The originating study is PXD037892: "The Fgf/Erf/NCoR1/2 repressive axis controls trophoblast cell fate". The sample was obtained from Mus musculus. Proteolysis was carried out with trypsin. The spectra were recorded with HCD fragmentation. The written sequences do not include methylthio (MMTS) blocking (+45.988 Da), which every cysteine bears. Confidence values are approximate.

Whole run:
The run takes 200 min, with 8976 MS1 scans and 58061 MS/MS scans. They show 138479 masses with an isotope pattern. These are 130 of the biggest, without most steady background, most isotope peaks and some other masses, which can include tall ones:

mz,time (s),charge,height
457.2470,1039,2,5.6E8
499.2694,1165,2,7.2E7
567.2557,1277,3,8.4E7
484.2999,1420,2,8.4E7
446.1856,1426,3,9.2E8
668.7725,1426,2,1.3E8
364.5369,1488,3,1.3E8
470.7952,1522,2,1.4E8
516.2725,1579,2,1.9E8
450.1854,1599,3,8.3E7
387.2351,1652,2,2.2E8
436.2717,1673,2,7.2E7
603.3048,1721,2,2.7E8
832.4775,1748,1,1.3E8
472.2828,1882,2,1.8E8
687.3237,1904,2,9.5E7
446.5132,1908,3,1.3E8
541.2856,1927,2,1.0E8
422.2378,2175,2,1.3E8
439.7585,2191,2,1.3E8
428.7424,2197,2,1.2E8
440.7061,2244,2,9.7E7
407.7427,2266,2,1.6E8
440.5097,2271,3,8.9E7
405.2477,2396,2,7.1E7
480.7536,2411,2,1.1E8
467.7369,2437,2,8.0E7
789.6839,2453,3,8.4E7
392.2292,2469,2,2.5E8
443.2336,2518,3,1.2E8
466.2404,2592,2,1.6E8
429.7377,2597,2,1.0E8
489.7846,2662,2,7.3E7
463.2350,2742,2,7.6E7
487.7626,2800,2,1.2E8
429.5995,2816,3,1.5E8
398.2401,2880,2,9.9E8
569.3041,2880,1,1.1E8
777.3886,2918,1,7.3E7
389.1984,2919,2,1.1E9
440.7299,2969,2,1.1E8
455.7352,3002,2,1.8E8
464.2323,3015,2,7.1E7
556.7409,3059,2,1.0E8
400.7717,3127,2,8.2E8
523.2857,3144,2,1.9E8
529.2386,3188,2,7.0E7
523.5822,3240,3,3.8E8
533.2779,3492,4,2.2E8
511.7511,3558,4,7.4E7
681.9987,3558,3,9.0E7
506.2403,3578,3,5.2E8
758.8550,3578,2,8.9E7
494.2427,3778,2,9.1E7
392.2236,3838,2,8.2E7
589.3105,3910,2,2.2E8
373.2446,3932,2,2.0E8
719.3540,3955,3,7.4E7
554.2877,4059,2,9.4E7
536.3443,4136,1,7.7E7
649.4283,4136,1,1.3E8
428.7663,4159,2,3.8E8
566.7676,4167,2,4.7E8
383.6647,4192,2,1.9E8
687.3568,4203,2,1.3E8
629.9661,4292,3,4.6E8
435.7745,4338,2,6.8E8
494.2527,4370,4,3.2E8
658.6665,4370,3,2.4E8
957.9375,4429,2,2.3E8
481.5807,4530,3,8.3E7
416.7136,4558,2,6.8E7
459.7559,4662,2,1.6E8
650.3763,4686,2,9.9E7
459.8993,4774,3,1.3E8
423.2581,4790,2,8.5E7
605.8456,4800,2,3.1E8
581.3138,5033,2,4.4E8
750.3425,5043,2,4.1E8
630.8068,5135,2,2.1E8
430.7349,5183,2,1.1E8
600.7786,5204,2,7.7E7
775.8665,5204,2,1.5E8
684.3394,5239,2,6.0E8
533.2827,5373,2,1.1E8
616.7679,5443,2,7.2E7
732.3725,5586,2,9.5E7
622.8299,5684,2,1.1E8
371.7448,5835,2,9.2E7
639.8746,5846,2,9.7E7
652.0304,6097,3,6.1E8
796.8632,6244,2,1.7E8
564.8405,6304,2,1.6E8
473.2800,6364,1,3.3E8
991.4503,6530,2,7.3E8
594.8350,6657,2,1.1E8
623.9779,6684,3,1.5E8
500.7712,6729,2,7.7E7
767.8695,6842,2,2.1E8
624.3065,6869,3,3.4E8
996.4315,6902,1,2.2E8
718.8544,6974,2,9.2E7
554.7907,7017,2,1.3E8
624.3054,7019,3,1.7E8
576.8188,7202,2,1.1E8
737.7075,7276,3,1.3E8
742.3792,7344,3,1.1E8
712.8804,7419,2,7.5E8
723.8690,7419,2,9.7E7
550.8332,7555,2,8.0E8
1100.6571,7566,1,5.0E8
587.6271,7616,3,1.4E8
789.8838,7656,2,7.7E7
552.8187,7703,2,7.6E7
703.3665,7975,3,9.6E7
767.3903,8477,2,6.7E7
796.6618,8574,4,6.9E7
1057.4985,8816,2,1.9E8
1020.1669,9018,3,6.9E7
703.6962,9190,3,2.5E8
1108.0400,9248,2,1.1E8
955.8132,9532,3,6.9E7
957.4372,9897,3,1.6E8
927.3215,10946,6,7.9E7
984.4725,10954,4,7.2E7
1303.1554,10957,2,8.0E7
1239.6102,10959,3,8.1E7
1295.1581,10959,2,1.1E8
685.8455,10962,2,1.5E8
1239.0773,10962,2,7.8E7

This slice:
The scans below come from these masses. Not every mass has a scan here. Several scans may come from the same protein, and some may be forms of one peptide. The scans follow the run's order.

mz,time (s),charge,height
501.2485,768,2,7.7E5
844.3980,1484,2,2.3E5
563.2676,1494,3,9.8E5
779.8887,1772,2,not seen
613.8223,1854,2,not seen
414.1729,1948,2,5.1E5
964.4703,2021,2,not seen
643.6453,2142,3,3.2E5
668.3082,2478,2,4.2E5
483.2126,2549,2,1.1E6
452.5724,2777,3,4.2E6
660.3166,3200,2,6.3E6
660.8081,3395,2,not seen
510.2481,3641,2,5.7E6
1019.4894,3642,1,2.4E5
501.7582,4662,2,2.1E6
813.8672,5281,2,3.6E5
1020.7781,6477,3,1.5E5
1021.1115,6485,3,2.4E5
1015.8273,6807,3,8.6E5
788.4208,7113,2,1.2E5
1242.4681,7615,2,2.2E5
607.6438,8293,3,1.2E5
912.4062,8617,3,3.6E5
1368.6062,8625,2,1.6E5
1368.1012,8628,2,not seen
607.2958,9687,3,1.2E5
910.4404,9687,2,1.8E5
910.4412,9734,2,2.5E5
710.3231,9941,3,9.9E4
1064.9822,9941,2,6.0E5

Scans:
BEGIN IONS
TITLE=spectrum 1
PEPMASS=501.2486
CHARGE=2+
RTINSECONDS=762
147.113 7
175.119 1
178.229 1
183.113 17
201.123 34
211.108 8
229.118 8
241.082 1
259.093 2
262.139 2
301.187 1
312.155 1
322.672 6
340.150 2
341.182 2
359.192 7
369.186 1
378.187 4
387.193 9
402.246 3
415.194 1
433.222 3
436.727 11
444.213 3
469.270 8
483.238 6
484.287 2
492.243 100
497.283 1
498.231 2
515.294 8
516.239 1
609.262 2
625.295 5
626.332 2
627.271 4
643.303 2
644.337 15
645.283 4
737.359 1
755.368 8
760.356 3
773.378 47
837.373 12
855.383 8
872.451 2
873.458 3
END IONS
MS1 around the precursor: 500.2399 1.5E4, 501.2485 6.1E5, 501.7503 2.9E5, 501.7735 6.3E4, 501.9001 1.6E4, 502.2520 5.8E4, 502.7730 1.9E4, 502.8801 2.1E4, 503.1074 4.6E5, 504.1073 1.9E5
Fragment annotation:
147.11	y(1)
262.14	y(2)
359.19	y(3)
515.29	y(4)
644.34	y(5)
322.67	y(5)^2
773.38	y(6)
387.19	y(6)^2
872.45	y(7)
436.73	y(7)^2
229.12	b(2)
643.30	b(5)
855.38	b(7)
341.18	y(3)-H2O
497.28	y(4)-H2O
755.37	y(6)-H2O
378.19	y(6)-H2O^2
211.11	b(2)-H2O
340.15	b(3)-H2O
625.30	b(5)-H2O
837.37	b(7)-H2O
201.12	a(2)
492.24	p-H2O^2
241.08	internal EE-H2O
259.09	internal EE
369.19	internal RPD
415.19	internal EER
498.23	internal ERPD
ID: EVEERPDK (confidence 99%)
Protein: Leucine-rich repeat flightless-interacting protein 1 (Lrrfip1, Q3UZ39)

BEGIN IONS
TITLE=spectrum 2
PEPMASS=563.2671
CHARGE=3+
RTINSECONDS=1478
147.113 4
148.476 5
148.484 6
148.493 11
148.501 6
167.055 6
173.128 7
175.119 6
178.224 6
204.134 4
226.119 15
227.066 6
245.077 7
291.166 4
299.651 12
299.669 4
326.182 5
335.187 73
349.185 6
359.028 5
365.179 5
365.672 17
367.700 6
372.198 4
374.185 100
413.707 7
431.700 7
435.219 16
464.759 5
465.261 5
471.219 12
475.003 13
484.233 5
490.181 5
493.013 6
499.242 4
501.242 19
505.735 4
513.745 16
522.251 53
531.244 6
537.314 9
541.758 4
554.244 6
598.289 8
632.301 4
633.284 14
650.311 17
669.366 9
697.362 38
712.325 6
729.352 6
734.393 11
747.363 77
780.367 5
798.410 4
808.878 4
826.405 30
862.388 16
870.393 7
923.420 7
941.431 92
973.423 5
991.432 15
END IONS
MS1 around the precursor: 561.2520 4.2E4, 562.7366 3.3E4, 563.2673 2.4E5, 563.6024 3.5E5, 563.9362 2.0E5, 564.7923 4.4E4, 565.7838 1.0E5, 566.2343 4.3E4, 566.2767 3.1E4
Fragment annotation:
147.11	y(1)
204.13	y(2)
291.17	y(3)
435.22	y(5)
522.25	y(6)
650.31	y(7)
747.36	y(8)
374.19	y(8)^2
862.39	y(9)
431.70	y(9)^2
991.43	y(10)
780.37	y(15)^2
808.88	y(16)^2
372.20	b(4)
501.24	b(5)
598.29	b(6)
299.65	b(6)^2
697.36	b(7)
349.19	b(7)^2
826.41	b(8)
413.71	b(8)^2
941.43	b(9)
471.22	b(9)^2
632.30	y(7)-H2O
633.28	y(7)-NH3
729.35	y(8)-H2O
365.18	y(8)-H2O^2
365.67	y(8)-NH3^2
973.42	y(10)-H2O
923.42	b(9)-H2O
669.37	a(7)
798.41	a(8)
226.12	internal PQ
227.07	internal ED-H2O
245.08	internal ED
ID: AGSREPVEDPQSGSSGK (confidence 99%)
Protein: Leucine-rich repeat flightless-interacting protein 1 (Lrrfip1, Q3UZ39)

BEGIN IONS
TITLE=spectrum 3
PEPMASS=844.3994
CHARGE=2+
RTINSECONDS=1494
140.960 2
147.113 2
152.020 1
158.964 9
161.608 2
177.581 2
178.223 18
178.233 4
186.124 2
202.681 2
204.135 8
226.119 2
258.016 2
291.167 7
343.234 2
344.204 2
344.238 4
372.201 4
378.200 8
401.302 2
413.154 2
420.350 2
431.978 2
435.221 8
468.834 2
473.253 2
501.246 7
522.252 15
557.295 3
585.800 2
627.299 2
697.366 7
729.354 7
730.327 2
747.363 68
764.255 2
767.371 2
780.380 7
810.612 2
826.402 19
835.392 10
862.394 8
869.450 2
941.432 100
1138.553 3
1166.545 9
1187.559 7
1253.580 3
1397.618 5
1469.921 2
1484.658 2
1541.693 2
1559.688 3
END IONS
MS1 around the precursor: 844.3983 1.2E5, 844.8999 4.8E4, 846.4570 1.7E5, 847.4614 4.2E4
The same neutral mass as scan 2, at another charge and at about the same time. Recurring here: scan 2's y(1), y(2), y(3), y(5), y(6), y(8), y(9) and y(15)^2.
Fragment annotation:
147.11	y(1)
204.14	y(2)
291.17	y(3)
378.20	y(4)
435.22	y(5)
522.25	y(6)
747.36	y(8)
862.39	y(9)
1187.56	y(12)
780.38	y(15)^2
372.20	b(4)
501.25	b(5)
697.37	b(7)
826.40	b(8)
941.43	b(9)
1166.55	b(11)
1253.58	b(12)
627.30	b(12)^2
1397.62	b(14)
1484.66	b(15)
1541.69	b(16)
186.12	y(2)-H2O
729.35	y(8)-H2O
344.20	a(4)
1138.55	a(11)
835.39	p-H2O^2
226.12	internal PQ
ID: AGSREPVEDPQSGSSGK (confidence 99%)
Protein: Leucine-rich repeat flightless-interacting protein 1 (Lrrfip1, Q3UZ39)

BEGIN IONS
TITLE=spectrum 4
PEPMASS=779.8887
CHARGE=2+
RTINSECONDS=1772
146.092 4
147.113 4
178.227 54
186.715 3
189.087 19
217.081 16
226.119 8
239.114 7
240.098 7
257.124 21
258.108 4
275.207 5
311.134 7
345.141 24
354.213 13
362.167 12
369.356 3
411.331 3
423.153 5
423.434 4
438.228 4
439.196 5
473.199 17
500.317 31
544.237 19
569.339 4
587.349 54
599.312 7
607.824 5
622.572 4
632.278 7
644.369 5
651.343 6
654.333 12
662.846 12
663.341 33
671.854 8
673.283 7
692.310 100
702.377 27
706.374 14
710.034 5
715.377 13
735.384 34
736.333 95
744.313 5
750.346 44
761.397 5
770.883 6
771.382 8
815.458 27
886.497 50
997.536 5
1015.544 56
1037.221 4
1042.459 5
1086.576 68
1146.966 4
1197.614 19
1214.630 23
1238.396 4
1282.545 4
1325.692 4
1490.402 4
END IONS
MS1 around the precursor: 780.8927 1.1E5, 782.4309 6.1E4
Fragment annotation:
147.11	y(1)
275.21	y(2)
500.32	y(4)
587.35	y(5)
702.38	y(6)
815.46	y(7)
886.50	y(8)
1015.54	y(9)
1086.58	y(10)
1214.63	y(11)
607.82	y(11)^2
671.85	y(12)^2
217.08	b(2)
345.14	b(3)
473.20	b(4)
544.24	b(5)
673.28	b(6)
744.31	b(7)
569.34	y(5)-H2O
997.54	y(9)-H2O
1197.61	y(11)-NH3
599.31	y(11)-NH3^2
662.85	y(12)-H2O^2
663.34	y(12)-NH3^2
189.09	a(2)
770.88	p-H2O^2
771.38	p-NH3^2
226.12	internal PQ
240.10	internal EQ-H2O
257.12	internal QQ
258.11	internal EQ
354.21	internal PQK
ID: SEQQAEALDSPQKK (confidence 99%)
Protein: Leucine-rich repeat flightless-interacting protein 1 (Lrrfip1, Q3UZ39)

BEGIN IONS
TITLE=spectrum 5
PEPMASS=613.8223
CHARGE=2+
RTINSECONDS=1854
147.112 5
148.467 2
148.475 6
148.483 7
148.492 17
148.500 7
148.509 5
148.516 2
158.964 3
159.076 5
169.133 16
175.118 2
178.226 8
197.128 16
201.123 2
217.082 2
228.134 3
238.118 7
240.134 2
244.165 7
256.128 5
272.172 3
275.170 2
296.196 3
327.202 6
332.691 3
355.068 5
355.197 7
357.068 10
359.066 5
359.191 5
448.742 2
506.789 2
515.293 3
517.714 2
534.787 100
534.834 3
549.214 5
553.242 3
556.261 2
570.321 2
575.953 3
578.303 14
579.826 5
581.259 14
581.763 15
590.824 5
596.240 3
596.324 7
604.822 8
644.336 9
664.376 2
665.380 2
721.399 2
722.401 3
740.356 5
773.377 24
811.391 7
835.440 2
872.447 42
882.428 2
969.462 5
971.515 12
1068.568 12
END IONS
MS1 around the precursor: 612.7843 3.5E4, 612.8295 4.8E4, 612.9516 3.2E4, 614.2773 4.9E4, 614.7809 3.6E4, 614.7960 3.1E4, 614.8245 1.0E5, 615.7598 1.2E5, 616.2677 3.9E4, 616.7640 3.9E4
Fragment annotation:
147.11	y(1)
359.19	y(3)
515.29	y(4)
644.34	y(5)
773.38	y(6)
872.45	y(7)
971.52	y(8)
1068.57	y(9)
534.79	y(9)^2
578.30	y(10)^2
159.08	b(2)
256.13	b(3)
355.20	b(4)
238.12	b(3)-H2O
228.13	a(3)
327.20	a(4)
604.82	p-H2O^2
169.13	internal PV-CO
197.13	internal PV
296.20	internal PVV
ID: ASPVVEERPDK (confidence 99%)
Protein: a variant or close relative of Leucine-rich repeat flightless-interacting protein 1 (Lrrfip1, Q3UZ39)

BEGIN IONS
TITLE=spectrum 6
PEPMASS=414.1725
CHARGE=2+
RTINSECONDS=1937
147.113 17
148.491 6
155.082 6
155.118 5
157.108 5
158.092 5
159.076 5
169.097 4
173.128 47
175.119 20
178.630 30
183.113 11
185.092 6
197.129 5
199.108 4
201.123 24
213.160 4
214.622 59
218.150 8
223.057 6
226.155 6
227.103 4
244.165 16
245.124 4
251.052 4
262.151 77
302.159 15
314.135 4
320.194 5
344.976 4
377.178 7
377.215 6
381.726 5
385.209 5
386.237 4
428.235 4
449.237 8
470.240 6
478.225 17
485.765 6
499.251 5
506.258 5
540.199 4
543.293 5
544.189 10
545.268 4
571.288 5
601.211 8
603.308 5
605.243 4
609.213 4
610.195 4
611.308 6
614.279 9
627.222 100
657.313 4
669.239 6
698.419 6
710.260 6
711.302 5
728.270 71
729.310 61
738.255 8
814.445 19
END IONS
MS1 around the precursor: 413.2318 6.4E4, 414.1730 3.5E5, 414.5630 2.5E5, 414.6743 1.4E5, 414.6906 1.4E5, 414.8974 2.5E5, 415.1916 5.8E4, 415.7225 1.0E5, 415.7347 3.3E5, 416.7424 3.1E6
Fragment annotation:
175.12	y(1)
262.15	y(2)
377.18	y(3)
478.23	y(4)
627.22	y(5)
728.27	y(6)
201.12	b(2)
157.11	y(1)-H2O
158.09	y(1)-NH3
245.12	y(2)-NH3
609.21	y(5)-H2O
610.20	y(5)-NH3
710.26	y(6)-H2O
183.11	b(2)-H2O
173.13	a(2)
223.06	internal TC-CO
251.05	internal TC
ID: VTCTDSR (confidence 99%)
Protein: Leucine-rich repeat flightless-interacting protein 1 (Lrrfip1, Q3UZ39)

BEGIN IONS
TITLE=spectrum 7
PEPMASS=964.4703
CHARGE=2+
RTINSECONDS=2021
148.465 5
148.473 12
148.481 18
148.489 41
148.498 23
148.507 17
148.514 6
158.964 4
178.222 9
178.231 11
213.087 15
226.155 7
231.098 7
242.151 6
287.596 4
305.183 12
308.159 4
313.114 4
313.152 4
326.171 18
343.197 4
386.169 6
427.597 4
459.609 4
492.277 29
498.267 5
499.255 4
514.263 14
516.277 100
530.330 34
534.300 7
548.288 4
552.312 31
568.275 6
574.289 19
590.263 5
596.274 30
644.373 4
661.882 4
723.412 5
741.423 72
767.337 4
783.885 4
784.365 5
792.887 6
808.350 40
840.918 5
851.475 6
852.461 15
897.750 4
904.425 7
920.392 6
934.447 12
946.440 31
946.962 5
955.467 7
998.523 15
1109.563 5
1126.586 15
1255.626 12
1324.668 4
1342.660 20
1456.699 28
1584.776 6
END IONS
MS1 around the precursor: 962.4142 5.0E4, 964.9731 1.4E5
Fragment annotation:
305.18	y(3)
516.28	y(5)
644.37	y(6)
741.42	y(7)
998.52	y(9)
1126.59	y(10)
1255.63	y(11)
1342.66	y(12)
1456.70	y(13)
1584.78	y(14)
792.89	y(14)^2
231.10	b(2)
498.27	y(5)-H2O
499.26	y(5)-NH3
723.41	y(7)-H2O
851.48	y(8)-H2O
852.46	y(8)-NH3
1109.56	y(10)-NH3
1324.67	y(12)-H2O
783.89	y(14)-H2O^2
784.37	y(14)-NH3^2
840.92	y(15)-NH3^2
213.09	b(2)-H2O
326.17	b(3)-H2O
568.28	b(5)-H2O
955.47	p-H2O^2
226.16	internal PK
242.15	internal LQ
313.15	internal PNT
343.20	internal TLQ
386.17	internal QEQ
ID: ETLQNSEQEQPKPNTGK (confidence 99%)
Protein: Leucine-rich repeat flightless-interacting protein 1 (Lrrfip1, Q3UZ39)

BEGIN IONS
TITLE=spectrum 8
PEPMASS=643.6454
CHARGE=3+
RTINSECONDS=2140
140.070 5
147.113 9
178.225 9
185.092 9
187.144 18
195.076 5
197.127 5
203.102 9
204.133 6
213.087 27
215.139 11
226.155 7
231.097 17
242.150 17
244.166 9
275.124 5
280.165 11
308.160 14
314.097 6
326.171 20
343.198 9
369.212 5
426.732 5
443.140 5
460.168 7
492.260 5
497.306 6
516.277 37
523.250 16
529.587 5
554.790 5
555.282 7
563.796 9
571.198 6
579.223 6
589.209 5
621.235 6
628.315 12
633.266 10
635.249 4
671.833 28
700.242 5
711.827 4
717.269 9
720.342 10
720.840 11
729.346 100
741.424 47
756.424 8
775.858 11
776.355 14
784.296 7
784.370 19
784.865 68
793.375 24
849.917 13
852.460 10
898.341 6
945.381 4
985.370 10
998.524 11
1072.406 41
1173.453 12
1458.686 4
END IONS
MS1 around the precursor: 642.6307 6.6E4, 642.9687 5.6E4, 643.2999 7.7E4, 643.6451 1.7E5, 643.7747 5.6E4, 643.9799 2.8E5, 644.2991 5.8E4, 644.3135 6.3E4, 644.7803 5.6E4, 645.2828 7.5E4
Against scan 7, the neutral mass is about 0.99 Da heavier. Shared peaks include scan 7's b(2), y(5), y(7) and y(9). Moved by the same mass, divided by the ion's charge: that scan's y(14)^2 to 793.38.
Fragment annotation:
147.11	y(1)
204.13	y(2)
516.28	y(5)
741.42	y(7)
998.52	y(9)
563.80	y(10)^2
628.32	y(11)^2
671.83	y(12)^2
729.35	y(13)^2
793.38	y(14)^2
849.92	y(15)^2
231.10	b(2)
852.46	y(8)-NH3
426.73	y(8)-NH3^2
554.79	y(10)-H2O^2
555.28	y(10)-NH3^2
720.34	y(13)-H2O^2
720.84	y(13)-NH3^2
784.37	y(14)-H2O^2
784.87	y(14)-NH3^2
213.09	b(2)-H2O
326.17	b(3)-H2O
203.10	a(2)
187.14	internal TL-CO
197.13	internal TL-H2O
215.14	internal TL
226.16	internal PK
242.15	internal LQ
343.20	internal TLQ
460.17	internal QN[Deamidated]SE
ID: ETLQN[Deamidated]SEQEQPKPNTGK (confidence 98%)
Protein: Leucine-rich repeat flightless-interacting protein 1 (Lrrfip1, Q3UZ39)

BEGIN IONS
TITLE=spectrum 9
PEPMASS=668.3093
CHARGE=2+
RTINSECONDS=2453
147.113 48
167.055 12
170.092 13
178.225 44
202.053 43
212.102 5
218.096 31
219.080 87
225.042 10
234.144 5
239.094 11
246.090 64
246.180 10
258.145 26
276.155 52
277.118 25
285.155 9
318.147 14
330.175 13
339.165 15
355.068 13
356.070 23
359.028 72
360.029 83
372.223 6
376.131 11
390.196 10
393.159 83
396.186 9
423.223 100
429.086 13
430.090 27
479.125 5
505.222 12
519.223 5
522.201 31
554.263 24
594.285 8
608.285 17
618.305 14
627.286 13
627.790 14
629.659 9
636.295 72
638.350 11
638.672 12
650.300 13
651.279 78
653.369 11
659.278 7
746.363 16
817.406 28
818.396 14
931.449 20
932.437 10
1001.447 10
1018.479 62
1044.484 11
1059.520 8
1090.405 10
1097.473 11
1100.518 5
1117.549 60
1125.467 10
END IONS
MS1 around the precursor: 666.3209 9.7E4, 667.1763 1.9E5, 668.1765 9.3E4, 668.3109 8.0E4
Fragment annotation:
147.11	y(1)
276.16	y(2)
390.20	y(3)
505.22	y(4)
618.31	y(5)
746.36	y(6)
817.41	y(7)
931.45	y(8)
1018.48	y(9)
1117.55	y(10)
219.08	b(2)
318.15	b(3)
519.22	b(5)
258.15	y(2)-H2O
1001.45	y(9)-NH3
1100.52	y(10)-NH3
ID: AM[Oxidation]VSNAQLDNEK (confidence 90%)
Protein: Leucine-rich repeat flightless-interacting protein 1 (Lrrfip1, Q3UZ39) (or a close relative)

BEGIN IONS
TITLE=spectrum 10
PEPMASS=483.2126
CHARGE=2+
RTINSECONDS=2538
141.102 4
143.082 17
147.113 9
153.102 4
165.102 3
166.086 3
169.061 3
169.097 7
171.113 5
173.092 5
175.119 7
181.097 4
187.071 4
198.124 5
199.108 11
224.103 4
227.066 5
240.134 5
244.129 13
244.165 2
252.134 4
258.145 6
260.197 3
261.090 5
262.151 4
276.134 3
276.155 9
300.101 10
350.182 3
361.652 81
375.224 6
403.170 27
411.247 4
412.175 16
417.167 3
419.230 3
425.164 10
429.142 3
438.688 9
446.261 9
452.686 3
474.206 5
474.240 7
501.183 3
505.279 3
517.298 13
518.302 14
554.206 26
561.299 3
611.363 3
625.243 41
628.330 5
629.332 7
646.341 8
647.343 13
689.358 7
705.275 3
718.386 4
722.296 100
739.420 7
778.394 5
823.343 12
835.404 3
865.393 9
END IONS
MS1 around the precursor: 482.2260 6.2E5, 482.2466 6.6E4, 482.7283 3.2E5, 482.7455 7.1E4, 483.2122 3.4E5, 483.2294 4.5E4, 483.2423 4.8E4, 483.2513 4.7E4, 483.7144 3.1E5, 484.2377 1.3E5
Fragment annotation:
175.12	y(1)
425.16	y(3)
554.21	y(4)
625.24	y(5)
722.30	y(6)
361.65	y(6)^2
823.34	y(7)
412.18	y(7)^2
143.08	b(2)
244.13	b(3)
705.28	y(6)-NH3
403.17	y(7)-H2O^2
438.69	y(8)-H2O^2
474.21	p-H2O^2
141.10	internal PA-CO
169.10	internal PA
171.11	internal TP-CO
173.09	internal AT
181.10	internal TP-H2O
199.11	internal TP
ID: AATPAETCR (confidence 99%)
Protein: Leucine-rich repeat flightless-interacting protein 1 (Lrrfip1, Q3UZ39)
Likely also present: EGMEAAVEK (2+, m/z 482.23): y(1) 147.11, b(2) 187.07, y(2) 276.16, y(3) 375.22, y(4) 446.26, y(5) 517.30, y(6) 646.34

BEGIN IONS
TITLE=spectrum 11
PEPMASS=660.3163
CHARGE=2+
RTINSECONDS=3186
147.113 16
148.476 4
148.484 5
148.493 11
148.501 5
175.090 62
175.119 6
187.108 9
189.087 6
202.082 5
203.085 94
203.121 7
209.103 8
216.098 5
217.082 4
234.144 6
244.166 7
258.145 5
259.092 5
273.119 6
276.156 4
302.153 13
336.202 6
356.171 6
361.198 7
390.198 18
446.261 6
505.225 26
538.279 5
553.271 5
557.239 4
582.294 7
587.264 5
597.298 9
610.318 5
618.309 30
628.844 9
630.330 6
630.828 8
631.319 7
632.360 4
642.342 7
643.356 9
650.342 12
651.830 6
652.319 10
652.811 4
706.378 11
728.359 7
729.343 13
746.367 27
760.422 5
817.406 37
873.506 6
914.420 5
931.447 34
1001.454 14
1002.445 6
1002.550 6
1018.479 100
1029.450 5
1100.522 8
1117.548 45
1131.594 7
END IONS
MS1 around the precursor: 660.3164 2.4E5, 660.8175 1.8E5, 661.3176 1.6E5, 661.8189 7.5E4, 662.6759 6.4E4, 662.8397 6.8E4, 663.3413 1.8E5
Compared with scan 9, the neutral mass is about 15.99 Da lighter. Recurring here: scan 9's y(3), y(4), y(5), y(6), y(7), y(8), y(9) and y(10). Shifted by that mass: scan 9's b(3) to 302.15.
Fragment annotation:
147.11	y(1)
276.16	y(2)
390.20	y(3)
505.23	y(4)
618.31	y(5)
746.37	y(6)
817.41	y(7)
931.45	y(8)
1018.48	y(9)
1117.55	y(10)
203.09	b(2)
302.15	b(3)
258.15	y(2)-H2O
728.36	y(6)-H2O
729.34	y(6)-NH3
914.42	y(8)-NH3
1001.45	y(9)-NH3
1100.52	y(10)-NH3
557.24	b(6)-NH3
175.09	a(2)
187.11	internal VS
202.08	internal SN
273.12	internal SNA
ID: AMVSNAQLDNEK (confidence 99%)
Protein: Leucine-rich repeat flightless-interacting protein 1 (Lrrfip1, Q3UZ39) (or a close relative)

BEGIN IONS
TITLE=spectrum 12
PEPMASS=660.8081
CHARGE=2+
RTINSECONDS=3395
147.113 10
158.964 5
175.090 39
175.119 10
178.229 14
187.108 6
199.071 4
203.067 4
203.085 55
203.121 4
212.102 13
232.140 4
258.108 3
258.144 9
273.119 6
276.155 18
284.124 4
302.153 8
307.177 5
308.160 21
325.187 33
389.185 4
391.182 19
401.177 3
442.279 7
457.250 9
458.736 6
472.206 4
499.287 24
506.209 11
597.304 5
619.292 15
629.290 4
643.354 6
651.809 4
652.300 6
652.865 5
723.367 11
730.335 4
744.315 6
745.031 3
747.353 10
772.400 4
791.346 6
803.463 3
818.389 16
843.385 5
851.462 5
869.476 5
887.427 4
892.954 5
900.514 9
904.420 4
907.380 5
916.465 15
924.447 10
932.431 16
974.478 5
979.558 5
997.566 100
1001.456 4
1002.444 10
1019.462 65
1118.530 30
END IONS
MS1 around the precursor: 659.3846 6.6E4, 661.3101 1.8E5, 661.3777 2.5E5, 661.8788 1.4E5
Against scan 11, this peptide measures about 0.98 Da heavier. Shared peaks include scan 11's b(2), b(3), y(1) and y(2). Shifted by that mass: that scan's y(3) to 391.18, y(4) to 506.21, y(5) to 619.29, y(6) to 747.35, y(7) to 818.39.
Fragment annotation:
147.11	y(1)
276.16	y(2)
391.18	y(3)
506.21	y(4)
619.29	y(5)
747.35	y(6)
818.39	y(7)
932.43	y(8)
1019.46	y(9)
1118.53	y(10)
203.09	b(2)
302.15	b(3)
389.19	b(4)
258.14	y(2)-H2O
1001.46	y(9)-H2O
1002.44	y(9)-NH3
175.09	a(2)
651.81	p-H2O^2
652.30	p-NH3^2
187.11	internal VS
273.12	internal SNA
401.18	internal SNAQ
472.21	internal QLDN[Deamidated]
ID: AMVSNAQLDN[Deamidated]EK (confidence 99%)
Protein: Leucine-rich repeat flightless-interacting protein 1 (Lrrfip1, Q3UZ39) (or a close relative)

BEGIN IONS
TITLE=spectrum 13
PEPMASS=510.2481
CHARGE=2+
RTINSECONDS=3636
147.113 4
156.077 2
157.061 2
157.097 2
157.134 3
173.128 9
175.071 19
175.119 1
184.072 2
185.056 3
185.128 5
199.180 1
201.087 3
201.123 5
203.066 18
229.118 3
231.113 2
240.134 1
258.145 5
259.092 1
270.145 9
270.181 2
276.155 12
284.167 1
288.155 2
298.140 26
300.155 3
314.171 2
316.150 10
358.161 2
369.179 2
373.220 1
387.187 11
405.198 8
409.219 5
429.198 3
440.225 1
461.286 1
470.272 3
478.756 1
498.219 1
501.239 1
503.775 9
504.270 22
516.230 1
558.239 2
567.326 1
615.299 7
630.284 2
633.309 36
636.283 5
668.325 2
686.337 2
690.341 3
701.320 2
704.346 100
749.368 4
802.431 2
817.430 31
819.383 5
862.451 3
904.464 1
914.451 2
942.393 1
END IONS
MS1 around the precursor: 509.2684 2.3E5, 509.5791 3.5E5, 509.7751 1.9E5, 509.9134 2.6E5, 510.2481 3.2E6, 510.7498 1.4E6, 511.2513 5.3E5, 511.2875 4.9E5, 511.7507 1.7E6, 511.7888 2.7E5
Fragment annotation:
147.11	y(1)
276.16	y(2)
405.20	y(3)
504.27	y(4)
633.31	y(5)
704.35	y(6)
817.43	y(7)
409.22	y(7)^2
904.46	y(8)
203.07	b(2)
316.15	b(3)
387.19	b(4)
516.23	b(5)
615.30	b(6)
258.15	y(2)-H2O
686.34	y(6)-H2O
185.06	b(2)-H2O
298.14	b(3)-H2O
369.18	b(4)-H2O
498.22	b(5)-H2O
175.07	a(2)
288.16	a(3)
501.24	p-H2O^2
157.13	internal LA-CO
173.13	internal SL-CO
185.13	internal LA
201.09	internal AE
201.12	internal SL
229.12	internal EV
259.09	internal EE
300.16	internal AEV
314.17	internal LAE
358.16	internal EVE
429.20	internal AEVE
ID: DSLAEVEEK (confidence 99%)
Protein: Leucine-rich repeat flightless-interacting protein 1 (Lrrfip1, Q3UZ39)

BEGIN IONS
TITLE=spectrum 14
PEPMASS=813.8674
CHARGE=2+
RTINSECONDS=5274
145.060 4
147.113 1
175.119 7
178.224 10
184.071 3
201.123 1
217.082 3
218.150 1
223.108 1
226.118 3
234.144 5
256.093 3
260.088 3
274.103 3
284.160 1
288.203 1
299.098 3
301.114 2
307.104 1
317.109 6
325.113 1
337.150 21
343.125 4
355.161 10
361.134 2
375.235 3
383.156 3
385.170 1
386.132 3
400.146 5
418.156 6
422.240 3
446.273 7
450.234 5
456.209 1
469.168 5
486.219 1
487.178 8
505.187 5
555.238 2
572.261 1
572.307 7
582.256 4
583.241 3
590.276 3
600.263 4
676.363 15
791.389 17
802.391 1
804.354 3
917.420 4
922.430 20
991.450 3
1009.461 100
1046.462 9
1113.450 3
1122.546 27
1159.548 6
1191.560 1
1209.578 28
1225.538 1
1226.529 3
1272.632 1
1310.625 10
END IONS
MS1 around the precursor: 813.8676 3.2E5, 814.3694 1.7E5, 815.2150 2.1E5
Fragment annotation:
175.12	y(1)
288.20	y(2)
375.24	y(3)
446.27	y(4)
676.36	y(6)
791.39	y(7)
922.43	y(8)
1009.46	y(9)
1122.55	y(10)
1209.58	y(11)
1310.63	y(12)
145.06	b(2)
317.11	b(4)
418.16	b(5)
505.19	b(6)
991.45	y(9)-H2O
1191.56	y(11)-H2O
184.07	b(3)-H2O
299.10	b(4)-H2O
400.15	b(5)-H2O
487.18	b(6)-H2O
600.26	b(7)-H2O
201.12	internal SI
217.08	internal DT
256.09	internal GDT-H2O
260.09	internal SGD
274.10	internal GDT
361.13	internal SGDT
ID: GSGDTSISMDTEASIR (confidence 99%)
Protein: Leucine-rich repeat flightless-interacting protein 1 (Lrrfip1, Q3UZ39)
Likely also present: EPQLIEDTEPAADAK (2+, m/z 813.90): y(1) 147.11, y(2) 218.15, b(3) 355.16, y(6) 572.31, y(8) 802.39, y(9) 917.42, y(10) 1046.46, y(11) 1159.55, y(12) 1272.63

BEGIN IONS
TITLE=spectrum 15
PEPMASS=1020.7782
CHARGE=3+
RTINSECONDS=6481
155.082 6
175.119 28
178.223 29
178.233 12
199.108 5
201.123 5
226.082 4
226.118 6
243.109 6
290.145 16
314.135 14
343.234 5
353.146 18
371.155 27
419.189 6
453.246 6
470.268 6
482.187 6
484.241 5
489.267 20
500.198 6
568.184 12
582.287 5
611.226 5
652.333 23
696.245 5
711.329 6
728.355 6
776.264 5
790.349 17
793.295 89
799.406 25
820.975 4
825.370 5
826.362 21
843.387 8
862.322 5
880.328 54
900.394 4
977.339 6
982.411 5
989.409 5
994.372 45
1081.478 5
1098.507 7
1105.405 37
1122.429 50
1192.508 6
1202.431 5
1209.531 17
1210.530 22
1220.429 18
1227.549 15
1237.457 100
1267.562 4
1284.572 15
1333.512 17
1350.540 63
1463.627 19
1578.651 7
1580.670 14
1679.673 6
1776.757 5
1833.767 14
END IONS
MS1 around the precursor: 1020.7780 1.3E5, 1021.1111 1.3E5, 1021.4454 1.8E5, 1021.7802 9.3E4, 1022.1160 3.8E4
Fragment annotation:
175.12	y(1)
290.15	y(2)
419.19	y(3)
568.18	y(4)
696.25	y(5)
793.30	y(6)
880.33	y(7)
994.37	y(8)
1122.43	y(9)
1237.46	y(10)
1350.54	y(11)
1463.63	y(12)
1578.65	y(13)
1776.76	y(15)
1833.77	y(16)
243.11	b(2)
470.27	b(4)
728.36	b(6)
843.39	b(7)
1098.51	b(10)
1227.55	b(11)
1284.57	b(12)
776.26	y(6)-NH3
862.32	y(7)-H2O
977.34	y(8)-NH3
1105.41	y(9)-NH3
1220.43	y(10)-NH3
1333.51	y(11)-NH3
226.08	b(2)-NH3
453.25	b(4)-NH3
582.29	b(5)-NH3
711.33	b(6)-NH3
825.37	b(7)-H2O
826.36	b(7)-NH3
1081.48	b(10)-NH3
1209.53	b(11)-H2O
1210.53	b(11)-NH3
1580.67	b(15)-NH3
790.35	b(15)-H2O^2
155.08	internal GP
199.11	internal PT
226.12	internal PQ
314.14	internal PTD
371.16	internal DGPT
ID: QNKVEEDGPTEGPTDILDQNSPQCEDR (confidence 99%)
Protein: Leucine-rich repeat flightless-interacting protein 1 (Lrrfip1, Q3UZ39)

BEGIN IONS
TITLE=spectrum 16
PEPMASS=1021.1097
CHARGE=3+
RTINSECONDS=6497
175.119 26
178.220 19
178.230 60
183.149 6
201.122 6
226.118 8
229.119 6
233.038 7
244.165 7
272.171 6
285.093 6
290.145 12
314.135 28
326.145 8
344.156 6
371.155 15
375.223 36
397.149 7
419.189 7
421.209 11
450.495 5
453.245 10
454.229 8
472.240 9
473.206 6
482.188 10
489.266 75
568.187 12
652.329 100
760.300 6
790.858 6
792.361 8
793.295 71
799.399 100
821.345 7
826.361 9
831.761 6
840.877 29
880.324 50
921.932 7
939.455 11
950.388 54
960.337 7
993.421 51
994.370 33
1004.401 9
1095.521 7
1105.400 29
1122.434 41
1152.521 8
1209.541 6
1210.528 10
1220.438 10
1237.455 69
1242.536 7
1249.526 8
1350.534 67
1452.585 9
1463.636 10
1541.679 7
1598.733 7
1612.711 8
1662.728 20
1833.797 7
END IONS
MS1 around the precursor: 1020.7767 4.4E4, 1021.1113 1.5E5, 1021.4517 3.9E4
Fragment annotation:
175.12	y(1)
290.15	y(2)
419.19	y(3)
568.19	y(4)
793.30	y(6)
397.15	y(6)^2
880.32	y(7)
994.37	y(8)
1122.43	y(9)
1237.46	y(10)
1350.53	y(11)
1463.64	y(12)
1833.80	y(16)
1105.40	y(9)-NH3
1220.44	y(10)-NH3
453.25	b(4)-NH3
826.36	b(7)-NH3
1209.54	b(11)-H2O
1210.53	b(11)-NH3
314.14	internal PTD
371.16	internal DGPT
ID: QNKVEEDGPTEGPTDILDQNSPQCEDR via the M+1 peak (confidence 85%)
Protein: Leucine-rich repeat flightless-interacting protein 1 (Lrrfip1, Q3UZ39)

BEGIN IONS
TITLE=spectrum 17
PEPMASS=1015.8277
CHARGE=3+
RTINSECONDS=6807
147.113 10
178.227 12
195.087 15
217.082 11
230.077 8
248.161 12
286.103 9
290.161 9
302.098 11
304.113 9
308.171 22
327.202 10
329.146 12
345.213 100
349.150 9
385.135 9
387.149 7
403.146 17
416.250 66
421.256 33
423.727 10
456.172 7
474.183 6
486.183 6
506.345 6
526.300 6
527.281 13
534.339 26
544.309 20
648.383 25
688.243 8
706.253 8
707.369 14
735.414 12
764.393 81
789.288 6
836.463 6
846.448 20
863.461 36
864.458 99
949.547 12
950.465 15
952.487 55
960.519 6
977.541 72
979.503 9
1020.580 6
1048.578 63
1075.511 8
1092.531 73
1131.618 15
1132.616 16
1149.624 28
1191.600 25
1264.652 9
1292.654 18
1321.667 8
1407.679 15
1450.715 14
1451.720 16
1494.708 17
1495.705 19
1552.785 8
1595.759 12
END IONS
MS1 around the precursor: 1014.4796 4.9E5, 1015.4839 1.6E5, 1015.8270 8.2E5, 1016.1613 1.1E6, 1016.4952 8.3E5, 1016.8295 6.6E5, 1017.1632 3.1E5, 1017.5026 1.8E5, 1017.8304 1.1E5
Fragment annotation:
147.11	y(1)
248.16	y(2)
345.21	y(3)
416.25	y(4)
544.31	y(5)
707.37	y(6)
764.39	y(7)
863.46	y(8)
1092.53	y(10)
1191.60	y(11)
1292.65	y(12)
1407.68	y(13)
1494.71	y(14)
1595.76	y(15)
195.09	b(2)
308.17	b(3)
421.26	b(4)
534.34	b(5)
648.38	b(6)
735.41	b(7)
864.46	b(8)
977.54	b(9)
1048.58	b(10)
1149.62	b(11)
1264.65	b(12)
1321.67	b(13)
1450.72	b(14)
327.20	y(3)-H2O
526.30	y(5)-H2O
527.28	y(5)-NH3
1075.51	y(10)-NH3
290.16	b(3)-H2O
846.45	b(8)-H2O
423.73	b(8)-H2O^2
960.52	b(9)-NH3
1131.62	b(11)-H2O
506.35	a(5)
836.46	a(8)
949.55	a(9)
1020.58	a(10)
217.08	internal SE
230.08	internal ND
286.10	internal TSD-H2O
302.10	internal N[Deamidated]GE
304.11	internal TSD
329.15	internal VND
349.15	internal GYQ
403.15	internal TN[Deamidated]GE
1132.62	b(11)-H2O+i
1451.72	b(14)+i
1495.71	y(14)+i
ID: HGIILNSEIATN[Deamidated]GETSDTVNDVGYQAPTK (confidence 99%)
Protein: Leucine-rich repeat flightless-interacting protein 1 (Lrrfip1, Q3UZ39)

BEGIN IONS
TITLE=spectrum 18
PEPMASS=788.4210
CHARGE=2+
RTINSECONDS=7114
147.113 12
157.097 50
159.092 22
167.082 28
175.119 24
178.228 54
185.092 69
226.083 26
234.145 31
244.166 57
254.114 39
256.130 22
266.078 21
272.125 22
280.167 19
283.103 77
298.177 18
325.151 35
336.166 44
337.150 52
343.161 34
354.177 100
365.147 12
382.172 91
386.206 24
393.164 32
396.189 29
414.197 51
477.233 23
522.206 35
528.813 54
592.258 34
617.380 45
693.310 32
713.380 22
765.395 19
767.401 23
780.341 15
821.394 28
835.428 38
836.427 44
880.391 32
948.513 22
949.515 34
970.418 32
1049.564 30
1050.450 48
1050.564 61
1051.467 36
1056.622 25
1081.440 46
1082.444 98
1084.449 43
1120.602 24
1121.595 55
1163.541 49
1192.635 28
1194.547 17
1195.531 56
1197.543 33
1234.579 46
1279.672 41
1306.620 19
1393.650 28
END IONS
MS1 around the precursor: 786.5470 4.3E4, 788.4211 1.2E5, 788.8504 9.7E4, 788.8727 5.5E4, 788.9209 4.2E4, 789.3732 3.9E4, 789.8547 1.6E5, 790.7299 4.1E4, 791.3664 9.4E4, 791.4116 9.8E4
Fragment annotation:
175.12	y(1)
835.43	y(9)
948.51	y(10)
1049.56	y(11)
1120.60	y(12)
185.09	b(2)
298.18	b(3)
167.08	b(2)-H2O
280.17	b(3)-H2O
157.10	a(2)
ID: PSLSAATLASLGGTSSR (confidence 90%)
Protein: Leucine-rich repeat flightless-interacting protein 1 (Lrrfip1, Q3UZ39)

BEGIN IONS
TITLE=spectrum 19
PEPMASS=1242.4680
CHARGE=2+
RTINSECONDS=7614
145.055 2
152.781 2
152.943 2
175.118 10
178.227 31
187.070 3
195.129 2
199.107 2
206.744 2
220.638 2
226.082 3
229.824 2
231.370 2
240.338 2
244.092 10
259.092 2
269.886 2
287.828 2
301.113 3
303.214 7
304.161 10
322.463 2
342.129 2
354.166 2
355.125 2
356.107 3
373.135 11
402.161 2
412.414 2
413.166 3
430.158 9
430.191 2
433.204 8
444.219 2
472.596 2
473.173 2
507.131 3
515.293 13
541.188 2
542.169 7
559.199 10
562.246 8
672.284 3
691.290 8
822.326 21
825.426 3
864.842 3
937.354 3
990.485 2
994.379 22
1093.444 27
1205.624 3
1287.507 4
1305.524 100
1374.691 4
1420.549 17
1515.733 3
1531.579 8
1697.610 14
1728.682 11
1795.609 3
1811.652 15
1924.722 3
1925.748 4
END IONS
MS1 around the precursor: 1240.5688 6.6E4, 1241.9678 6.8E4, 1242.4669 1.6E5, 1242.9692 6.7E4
Fragment annotation:
175.12	y(1)
304.16	y(2)
433.20	y(3)
562.25	y(4)
691.29	y(5)
822.33	y(6)
937.35	y(7)
994.38	y(8)
1093.44	y(9)
1305.52	y(11)
1420.55	y(12)
1697.61	y(14)
1811.65	y(15)
1924.72	y(16)
187.07	b(2)
301.11	b(3)
430.16	b(4)
559.20	b(5)
672.28	b(6)
1287.51	y(11)-H2O
1531.58	y(13)-NH3
541.19	b(5)-H2O
542.17	b(5)-NH3
402.16	a(4)
226.08	internal NE-H2O
244.09	internal NE
259.09	internal EE
355.13	internal NEE-H2O
373.14	internal NEE
507.13	internal NCQD
ID: DANEELNCQDPDVGDMEEEER via the M+1 peak (confidence 99%)
Protein: Leucine-rich repeat flightless-interacting protein 1 (Lrrfip1, Q3UZ39)

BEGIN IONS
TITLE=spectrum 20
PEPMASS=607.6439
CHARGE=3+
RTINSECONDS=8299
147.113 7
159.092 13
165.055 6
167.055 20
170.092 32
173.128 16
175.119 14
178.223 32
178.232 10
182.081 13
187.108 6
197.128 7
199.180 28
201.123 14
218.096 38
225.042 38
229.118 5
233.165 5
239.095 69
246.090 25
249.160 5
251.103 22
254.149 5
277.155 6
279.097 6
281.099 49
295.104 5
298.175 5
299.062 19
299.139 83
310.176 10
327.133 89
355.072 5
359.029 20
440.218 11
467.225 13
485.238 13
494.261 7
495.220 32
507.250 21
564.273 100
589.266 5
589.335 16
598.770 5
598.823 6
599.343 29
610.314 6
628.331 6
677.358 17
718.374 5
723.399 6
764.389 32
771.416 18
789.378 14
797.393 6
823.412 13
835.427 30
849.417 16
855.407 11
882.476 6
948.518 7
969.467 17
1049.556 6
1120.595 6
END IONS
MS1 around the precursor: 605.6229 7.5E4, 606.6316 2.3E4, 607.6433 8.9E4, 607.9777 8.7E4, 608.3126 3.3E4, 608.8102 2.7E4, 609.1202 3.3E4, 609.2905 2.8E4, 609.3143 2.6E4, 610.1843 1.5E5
Compared with scan 18, the neutral mass is about 245.08 Da heavier. Recurring here: scan 18's y(1), y(9), y(10), y(11) and y(12).
Fragment annotation:
175.12	y(1)
507.25	y(5)
564.27	y(6)
677.36	y(7)
764.39	y(8)
835.43	y(9)
948.52	y(10)
1049.56	y(11)
1120.60	y(12)
246.09	b(2)
855.41	b(9)-H2O
969.47	b(10)-NH3
218.10	a(2)
298.18	internal PSL
ID: NMPSLSAATLASLGGTSSR (confidence 99%)
Protein: Leucine-rich repeat flightless-interacting protein 1 (Lrrfip1, Q3UZ39)

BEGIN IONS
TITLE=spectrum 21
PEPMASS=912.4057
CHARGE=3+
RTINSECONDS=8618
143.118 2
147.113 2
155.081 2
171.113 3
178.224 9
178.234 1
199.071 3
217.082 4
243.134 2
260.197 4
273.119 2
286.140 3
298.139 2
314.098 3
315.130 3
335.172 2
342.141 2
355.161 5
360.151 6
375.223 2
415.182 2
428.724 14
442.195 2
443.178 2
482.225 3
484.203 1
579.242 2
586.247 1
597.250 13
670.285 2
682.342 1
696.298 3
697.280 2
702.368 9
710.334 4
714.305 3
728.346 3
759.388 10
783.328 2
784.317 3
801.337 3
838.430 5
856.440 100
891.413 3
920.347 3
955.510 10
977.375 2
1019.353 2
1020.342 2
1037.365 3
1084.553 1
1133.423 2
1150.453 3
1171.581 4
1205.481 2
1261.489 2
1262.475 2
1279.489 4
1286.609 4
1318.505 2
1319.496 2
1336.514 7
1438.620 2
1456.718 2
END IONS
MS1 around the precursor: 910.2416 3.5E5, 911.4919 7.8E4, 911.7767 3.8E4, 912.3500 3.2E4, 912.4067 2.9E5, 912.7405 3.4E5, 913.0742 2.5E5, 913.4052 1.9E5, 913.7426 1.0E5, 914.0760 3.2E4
Fragment annotation:
147.11	y(1)
260.20	y(2)
375.22	y(3)
702.37	y(6)
759.39	y(7)
856.44	y(8)
428.72	y(8)^2
955.51	y(9)
1084.55	y(10)
1171.58	y(11)
1286.61	y(12)
1456.72	y(14)
273.12	b(3)
360.15	b(4)
586.25	b(6)
714.31	b(7)
801.34	b(8)
1037.37	b(10)
1150.45	b(11)
1279.49	b(12)
1336.51	b(13)
838.43	y(8)-H2O
342.14	b(4)-H2O
696.30	b(7)-H2O
697.28	b(7)-NH3
783.33	b(8)-H2O
784.32	b(8)-NH3
1019.35	b(10)-H2O
1020.34	b(10)-NH3
1133.42	b(11)-NH3
1261.49	b(12)-H2O
1262.48	b(12)-NH3
1318.51	b(13)-H2O
1319.50	b(13)-NH3
143.12	internal GL-CO
155.08	internal PG
171.11	internal GL
199.07	internal SE-H2O
217.08	internal SE
243.13	internal LE
286.14	internal GLD
355.16	internal PEQ
415.18	internal EGLD
442.20	internal SPEQ
443.18	internal PTED
482.23	internal PGPTE
597.25	internal PGPTED
ID: ASNSPEQSSCLEGLDSEVPGPTEDLK (confidence 99%)
Protein: Leucine-rich repeat flightless-interacting protein 1 (Lrrfip1, Q3UZ39)

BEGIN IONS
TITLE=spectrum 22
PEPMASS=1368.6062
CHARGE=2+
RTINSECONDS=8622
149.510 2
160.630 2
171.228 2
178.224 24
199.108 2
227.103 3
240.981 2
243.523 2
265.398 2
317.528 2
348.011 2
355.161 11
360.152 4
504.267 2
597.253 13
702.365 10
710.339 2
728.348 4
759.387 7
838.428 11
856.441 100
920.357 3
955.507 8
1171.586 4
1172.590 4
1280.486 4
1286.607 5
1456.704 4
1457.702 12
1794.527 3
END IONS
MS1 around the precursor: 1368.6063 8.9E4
Fragment annotation:
504.27	y(4)
702.37	y(6)
759.39	y(7)
856.44	y(8)
955.51	y(9)
1171.59	y(11)
1286.61	y(12)
1456.70	y(14)
360.15	b(4)
838.43	y(8)-H2O
199.11	internal PT
227.10	internal PE
355.16	internal PEQ
597.25	internal PGPTED
1172.59	y(11)+i
1457.70	y(14)+i
ID: ASNSPEQSSCLEGLDSEVPGPTEDLK via the M+1 peak (confidence 90%)
Protein: Leucine-rich repeat flightless-interacting protein 1 (Lrrfip1, Q3UZ39)

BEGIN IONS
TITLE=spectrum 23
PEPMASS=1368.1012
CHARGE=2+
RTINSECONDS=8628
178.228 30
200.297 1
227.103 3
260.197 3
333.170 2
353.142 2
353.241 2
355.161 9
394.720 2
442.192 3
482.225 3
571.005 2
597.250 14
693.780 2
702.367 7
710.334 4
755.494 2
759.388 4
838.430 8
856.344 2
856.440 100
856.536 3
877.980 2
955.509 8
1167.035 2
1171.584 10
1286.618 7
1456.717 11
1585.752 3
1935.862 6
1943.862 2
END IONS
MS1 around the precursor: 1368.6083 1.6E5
The same neutral mass as scan 21, at another charge and at about the same time. The peaks in common include scan 21's y(2), y(6), y(7), y(8), y(9), y(11), y(12) and y(14).
Fragment annotation:
260.20	y(2)
702.37	y(6)
759.39	y(7)
856.44	y(8)
955.51	y(9)
1171.58	y(11)
1286.62	y(12)
1456.72	y(14)
1585.75	y(15)
838.43	y(8)-H2O
227.10	internal PE
355.16	internal PEQ
442.19	internal SPEQ
482.23	internal PGPTE
597.25	internal PGPTED
ID: ASNSPEQSSCLEGLDSEVPGPTEDLK (confidence 90%)
Protein: Leucine-rich repeat flightless-interacting protein 1 (Lrrfip1, Q3UZ39)

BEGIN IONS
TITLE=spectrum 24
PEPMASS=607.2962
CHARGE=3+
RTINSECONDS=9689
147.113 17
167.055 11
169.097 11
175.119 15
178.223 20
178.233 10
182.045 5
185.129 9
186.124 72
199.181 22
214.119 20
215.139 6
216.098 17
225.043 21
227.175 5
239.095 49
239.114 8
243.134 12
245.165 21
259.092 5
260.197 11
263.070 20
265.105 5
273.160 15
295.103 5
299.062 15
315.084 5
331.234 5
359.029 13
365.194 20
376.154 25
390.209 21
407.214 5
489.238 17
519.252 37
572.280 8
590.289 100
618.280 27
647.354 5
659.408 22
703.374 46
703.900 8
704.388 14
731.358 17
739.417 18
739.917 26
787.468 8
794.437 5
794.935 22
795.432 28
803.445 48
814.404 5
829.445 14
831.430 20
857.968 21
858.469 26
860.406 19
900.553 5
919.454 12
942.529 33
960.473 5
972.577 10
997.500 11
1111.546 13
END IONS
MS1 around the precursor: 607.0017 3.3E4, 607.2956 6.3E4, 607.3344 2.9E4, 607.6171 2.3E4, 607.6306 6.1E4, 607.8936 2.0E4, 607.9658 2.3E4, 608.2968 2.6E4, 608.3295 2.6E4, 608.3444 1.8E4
Fragment annotation:
175.12	y(1)
390.21	y(3)
519.25	y(4)
590.29	y(5)
703.37	y(6)
831.43	y(7)
960.47	y(8)
263.07	b(2)
376.15	b(3)
489.24	b(4)
618.28	b(5)
731.36	b(6)
860.41	b(7)
572.28	y(5)-H2O
814.40	y(7)-NH3
407.21	y(7)-H2O^2
ID: DM[Oxidation]LLELEEQLAESQR (confidence 99%)
Protein: Leucine-rich repeat flightless-interacting protein 1 (Lrrfip1, Q3UZ39)

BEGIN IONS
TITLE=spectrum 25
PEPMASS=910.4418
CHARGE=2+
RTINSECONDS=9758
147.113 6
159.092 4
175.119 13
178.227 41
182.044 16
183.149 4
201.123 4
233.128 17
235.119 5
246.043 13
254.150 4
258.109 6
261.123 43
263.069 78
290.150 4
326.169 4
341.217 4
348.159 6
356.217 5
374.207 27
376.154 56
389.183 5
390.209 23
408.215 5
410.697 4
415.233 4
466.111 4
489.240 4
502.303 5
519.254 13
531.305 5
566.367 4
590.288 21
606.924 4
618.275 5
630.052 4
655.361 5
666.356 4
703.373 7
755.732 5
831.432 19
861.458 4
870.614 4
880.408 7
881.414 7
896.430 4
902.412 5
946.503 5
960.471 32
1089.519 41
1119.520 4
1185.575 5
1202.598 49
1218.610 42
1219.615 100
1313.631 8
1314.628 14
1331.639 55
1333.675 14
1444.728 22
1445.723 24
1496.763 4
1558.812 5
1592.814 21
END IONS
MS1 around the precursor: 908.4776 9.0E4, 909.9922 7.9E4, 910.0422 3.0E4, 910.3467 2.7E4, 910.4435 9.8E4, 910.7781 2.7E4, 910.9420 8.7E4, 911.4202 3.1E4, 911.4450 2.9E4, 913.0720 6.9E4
Same neutral mass as scan 24, in a different charge state. Shared peaks include scan 24's b(5), y(1), y(3), y(4), y(5), y(6), y(7) and y(8).
Fragment annotation:
175.12	y(1)
390.21	y(3)
519.25	y(4)
590.29	y(5)
703.37	y(6)
831.43	y(7)
960.47	y(8)
1089.52	y(9)
1202.60	y(10)
1331.64	y(11)
1444.73	y(12)
263.07	b(2)
376.15	b(3)
489.24	b(4)
618.28	b(5)
1185.58	y(10)-NH3
1313.63	y(11)-H2O
348.16	a(3)
258.11	internal EQ
356.22	internal LLE
374.21	internal M[Oxidation]LL
1445.72	y(12)+i
ID: DM[Oxidation]LLELEEQLAESQR (confidence 99%)
Protein: Leucine-rich repeat flightless-interacting protein 1 (Lrrfip1, Q3UZ39)

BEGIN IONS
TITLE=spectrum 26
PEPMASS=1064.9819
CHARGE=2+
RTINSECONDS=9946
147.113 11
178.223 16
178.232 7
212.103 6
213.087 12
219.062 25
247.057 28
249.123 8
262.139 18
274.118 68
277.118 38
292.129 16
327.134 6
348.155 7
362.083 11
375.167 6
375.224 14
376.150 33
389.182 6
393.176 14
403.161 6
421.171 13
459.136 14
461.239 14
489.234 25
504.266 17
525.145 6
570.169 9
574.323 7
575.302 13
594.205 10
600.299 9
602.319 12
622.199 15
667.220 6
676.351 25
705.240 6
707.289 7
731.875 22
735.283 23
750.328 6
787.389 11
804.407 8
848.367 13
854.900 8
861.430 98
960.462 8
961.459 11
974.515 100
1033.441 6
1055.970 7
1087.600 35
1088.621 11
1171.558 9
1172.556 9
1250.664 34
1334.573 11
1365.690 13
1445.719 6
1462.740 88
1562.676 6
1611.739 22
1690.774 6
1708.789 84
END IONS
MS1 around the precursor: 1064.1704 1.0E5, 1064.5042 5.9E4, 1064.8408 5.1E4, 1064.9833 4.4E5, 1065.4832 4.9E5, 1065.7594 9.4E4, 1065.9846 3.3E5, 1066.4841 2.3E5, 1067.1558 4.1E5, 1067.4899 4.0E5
Fragment annotation:
147.11	y(1)
262.14	y(2)
375.22	y(3)
504.27	y(4)
575.30	y(5)
676.35	y(6)
804.41	y(7)
861.43	y(8)
974.52	y(9)
1087.60	y(10)
1250.66	y(11)
1365.69	y(12)
1462.74	y(13)
731.88	y(13)^2
1611.74	y(14)
1708.79	y(15)
854.90	y(15)^2
292.13	b(3)
421.17	b(4)
667.22	b(6)
787.39	y(7)-NH3
1445.72	y(13)-NH3
1690.77	y(15)-H2O
274.12	b(3)-H2O
403.16	b(4)-H2O
393.18	a(4)
1055.97	p-H2O^2
213.09	internal PD
219.06	internal PC-CO
247.06	internal PC
249.12	internal FE-CO
277.12	internal FE
362.08	internal CPD
376.15	internal PDY
459.14	internal PCPD
489.23	internal PDYI
525.15	internal CPDY
602.32	internal PDYIL
622.20	internal PCPDY
735.28	internal PCPDYI
ID: GSFEPCPDYILGQTAEIDK (confidence 99%)
Protein: Leucine-rich repeat flightless-interacting protein 1 (Lrrfip1, Q3UZ39)

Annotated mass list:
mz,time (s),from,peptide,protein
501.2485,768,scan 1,EVEERPDK,Lrrfip1
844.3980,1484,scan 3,AGSREPVEDPQSGSSGK,Lrrfip1
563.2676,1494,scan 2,AGSREPVEDPQSGSSGK,Lrrfip1
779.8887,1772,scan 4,SEQQAEALDSPQKK,Lrrfip1
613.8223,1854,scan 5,ASPVVEERPDK,a variant or close relative of Lrrfip1
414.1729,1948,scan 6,VTCTDSR,Lrrfip1
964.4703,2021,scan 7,ETLQNSEQEQPKPNTGK,Lrrfip1
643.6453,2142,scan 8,ETLQN[Deamidated]SEQEQPKPNTGK,Lrrfip1
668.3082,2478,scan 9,AM[Oxidation]VSNAQLDNEK,Lrrfip1 (or a close relative)
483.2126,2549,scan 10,AATPAETCR,Lrrfip1
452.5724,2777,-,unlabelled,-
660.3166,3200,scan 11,AMVSNAQLDNEK,Lrrfip1 (or a close relative)
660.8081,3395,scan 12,AMVSNAQLDN[Deamidated]EK,Lrrfip1 (or a close relative)
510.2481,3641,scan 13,DSLAEVEEK,Lrrfip1
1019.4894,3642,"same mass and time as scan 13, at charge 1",DSLAEVEEK,Lrrfip1
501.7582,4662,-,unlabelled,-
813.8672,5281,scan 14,GSGDTSISMDTEASIR,Lrrfip1
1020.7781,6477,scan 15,QNKVEEDGPTEGPTDILDQNSPQCEDR,Lrrfip1
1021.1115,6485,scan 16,QNKVEEDGPTEGPTDILDQNSPQCEDR via the M+1 peak,Lrrfip1
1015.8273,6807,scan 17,HGIILNSEIATN[Deamidated]GETSDTVNDVGYQAPTK,Lrrfip1
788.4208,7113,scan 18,PSLSAATLASLGGTSSR,Lrrfip1
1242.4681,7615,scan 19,DANEELNCQDPDVGDMEEEER via the M+1 peak,Lrrfip1
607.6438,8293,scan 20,NMPSLSAATLASLGGTSSR,Lrrfip1
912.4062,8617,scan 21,ASNSPEQSSCLEGLDSEVPGPTEDLK,Lrrfip1
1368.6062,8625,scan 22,ASNSPEQSSCLEGLDSEVPGPTEDLK via the M+1 peak,Lrrfip1
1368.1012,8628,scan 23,ASNSPEQSSCLEGLDSEVPGPTEDLK,Lrrfip1
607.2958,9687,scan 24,DM[Oxidation]LLELEEQLAESQR,Lrrfip1
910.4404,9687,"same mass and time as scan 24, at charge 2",DM[Oxidation]LLELEEQLAESQR,Lrrfip1
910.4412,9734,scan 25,DM[Oxidation]LLELEEQLAESQR,Lrrfip1
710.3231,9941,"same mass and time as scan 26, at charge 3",GSFEPCPDYILGQTAEIDK,Lrrfip1
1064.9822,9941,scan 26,GSFEPCPDYILGQTAEIDK,Lrrfip1

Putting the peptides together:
- Scans 1, 2, 3, 4, 5, 6, 7, 8, 9, 10, 11, 12, 13, 14, 15, 16, 17, 18, 19, 20, 21, 22, 23, 24, 25 and 26: 18 peptides of Leucine-rich repeat flightless-interacting protein 1 (Lrrfip1, Q3UZ39) or of its close relatives.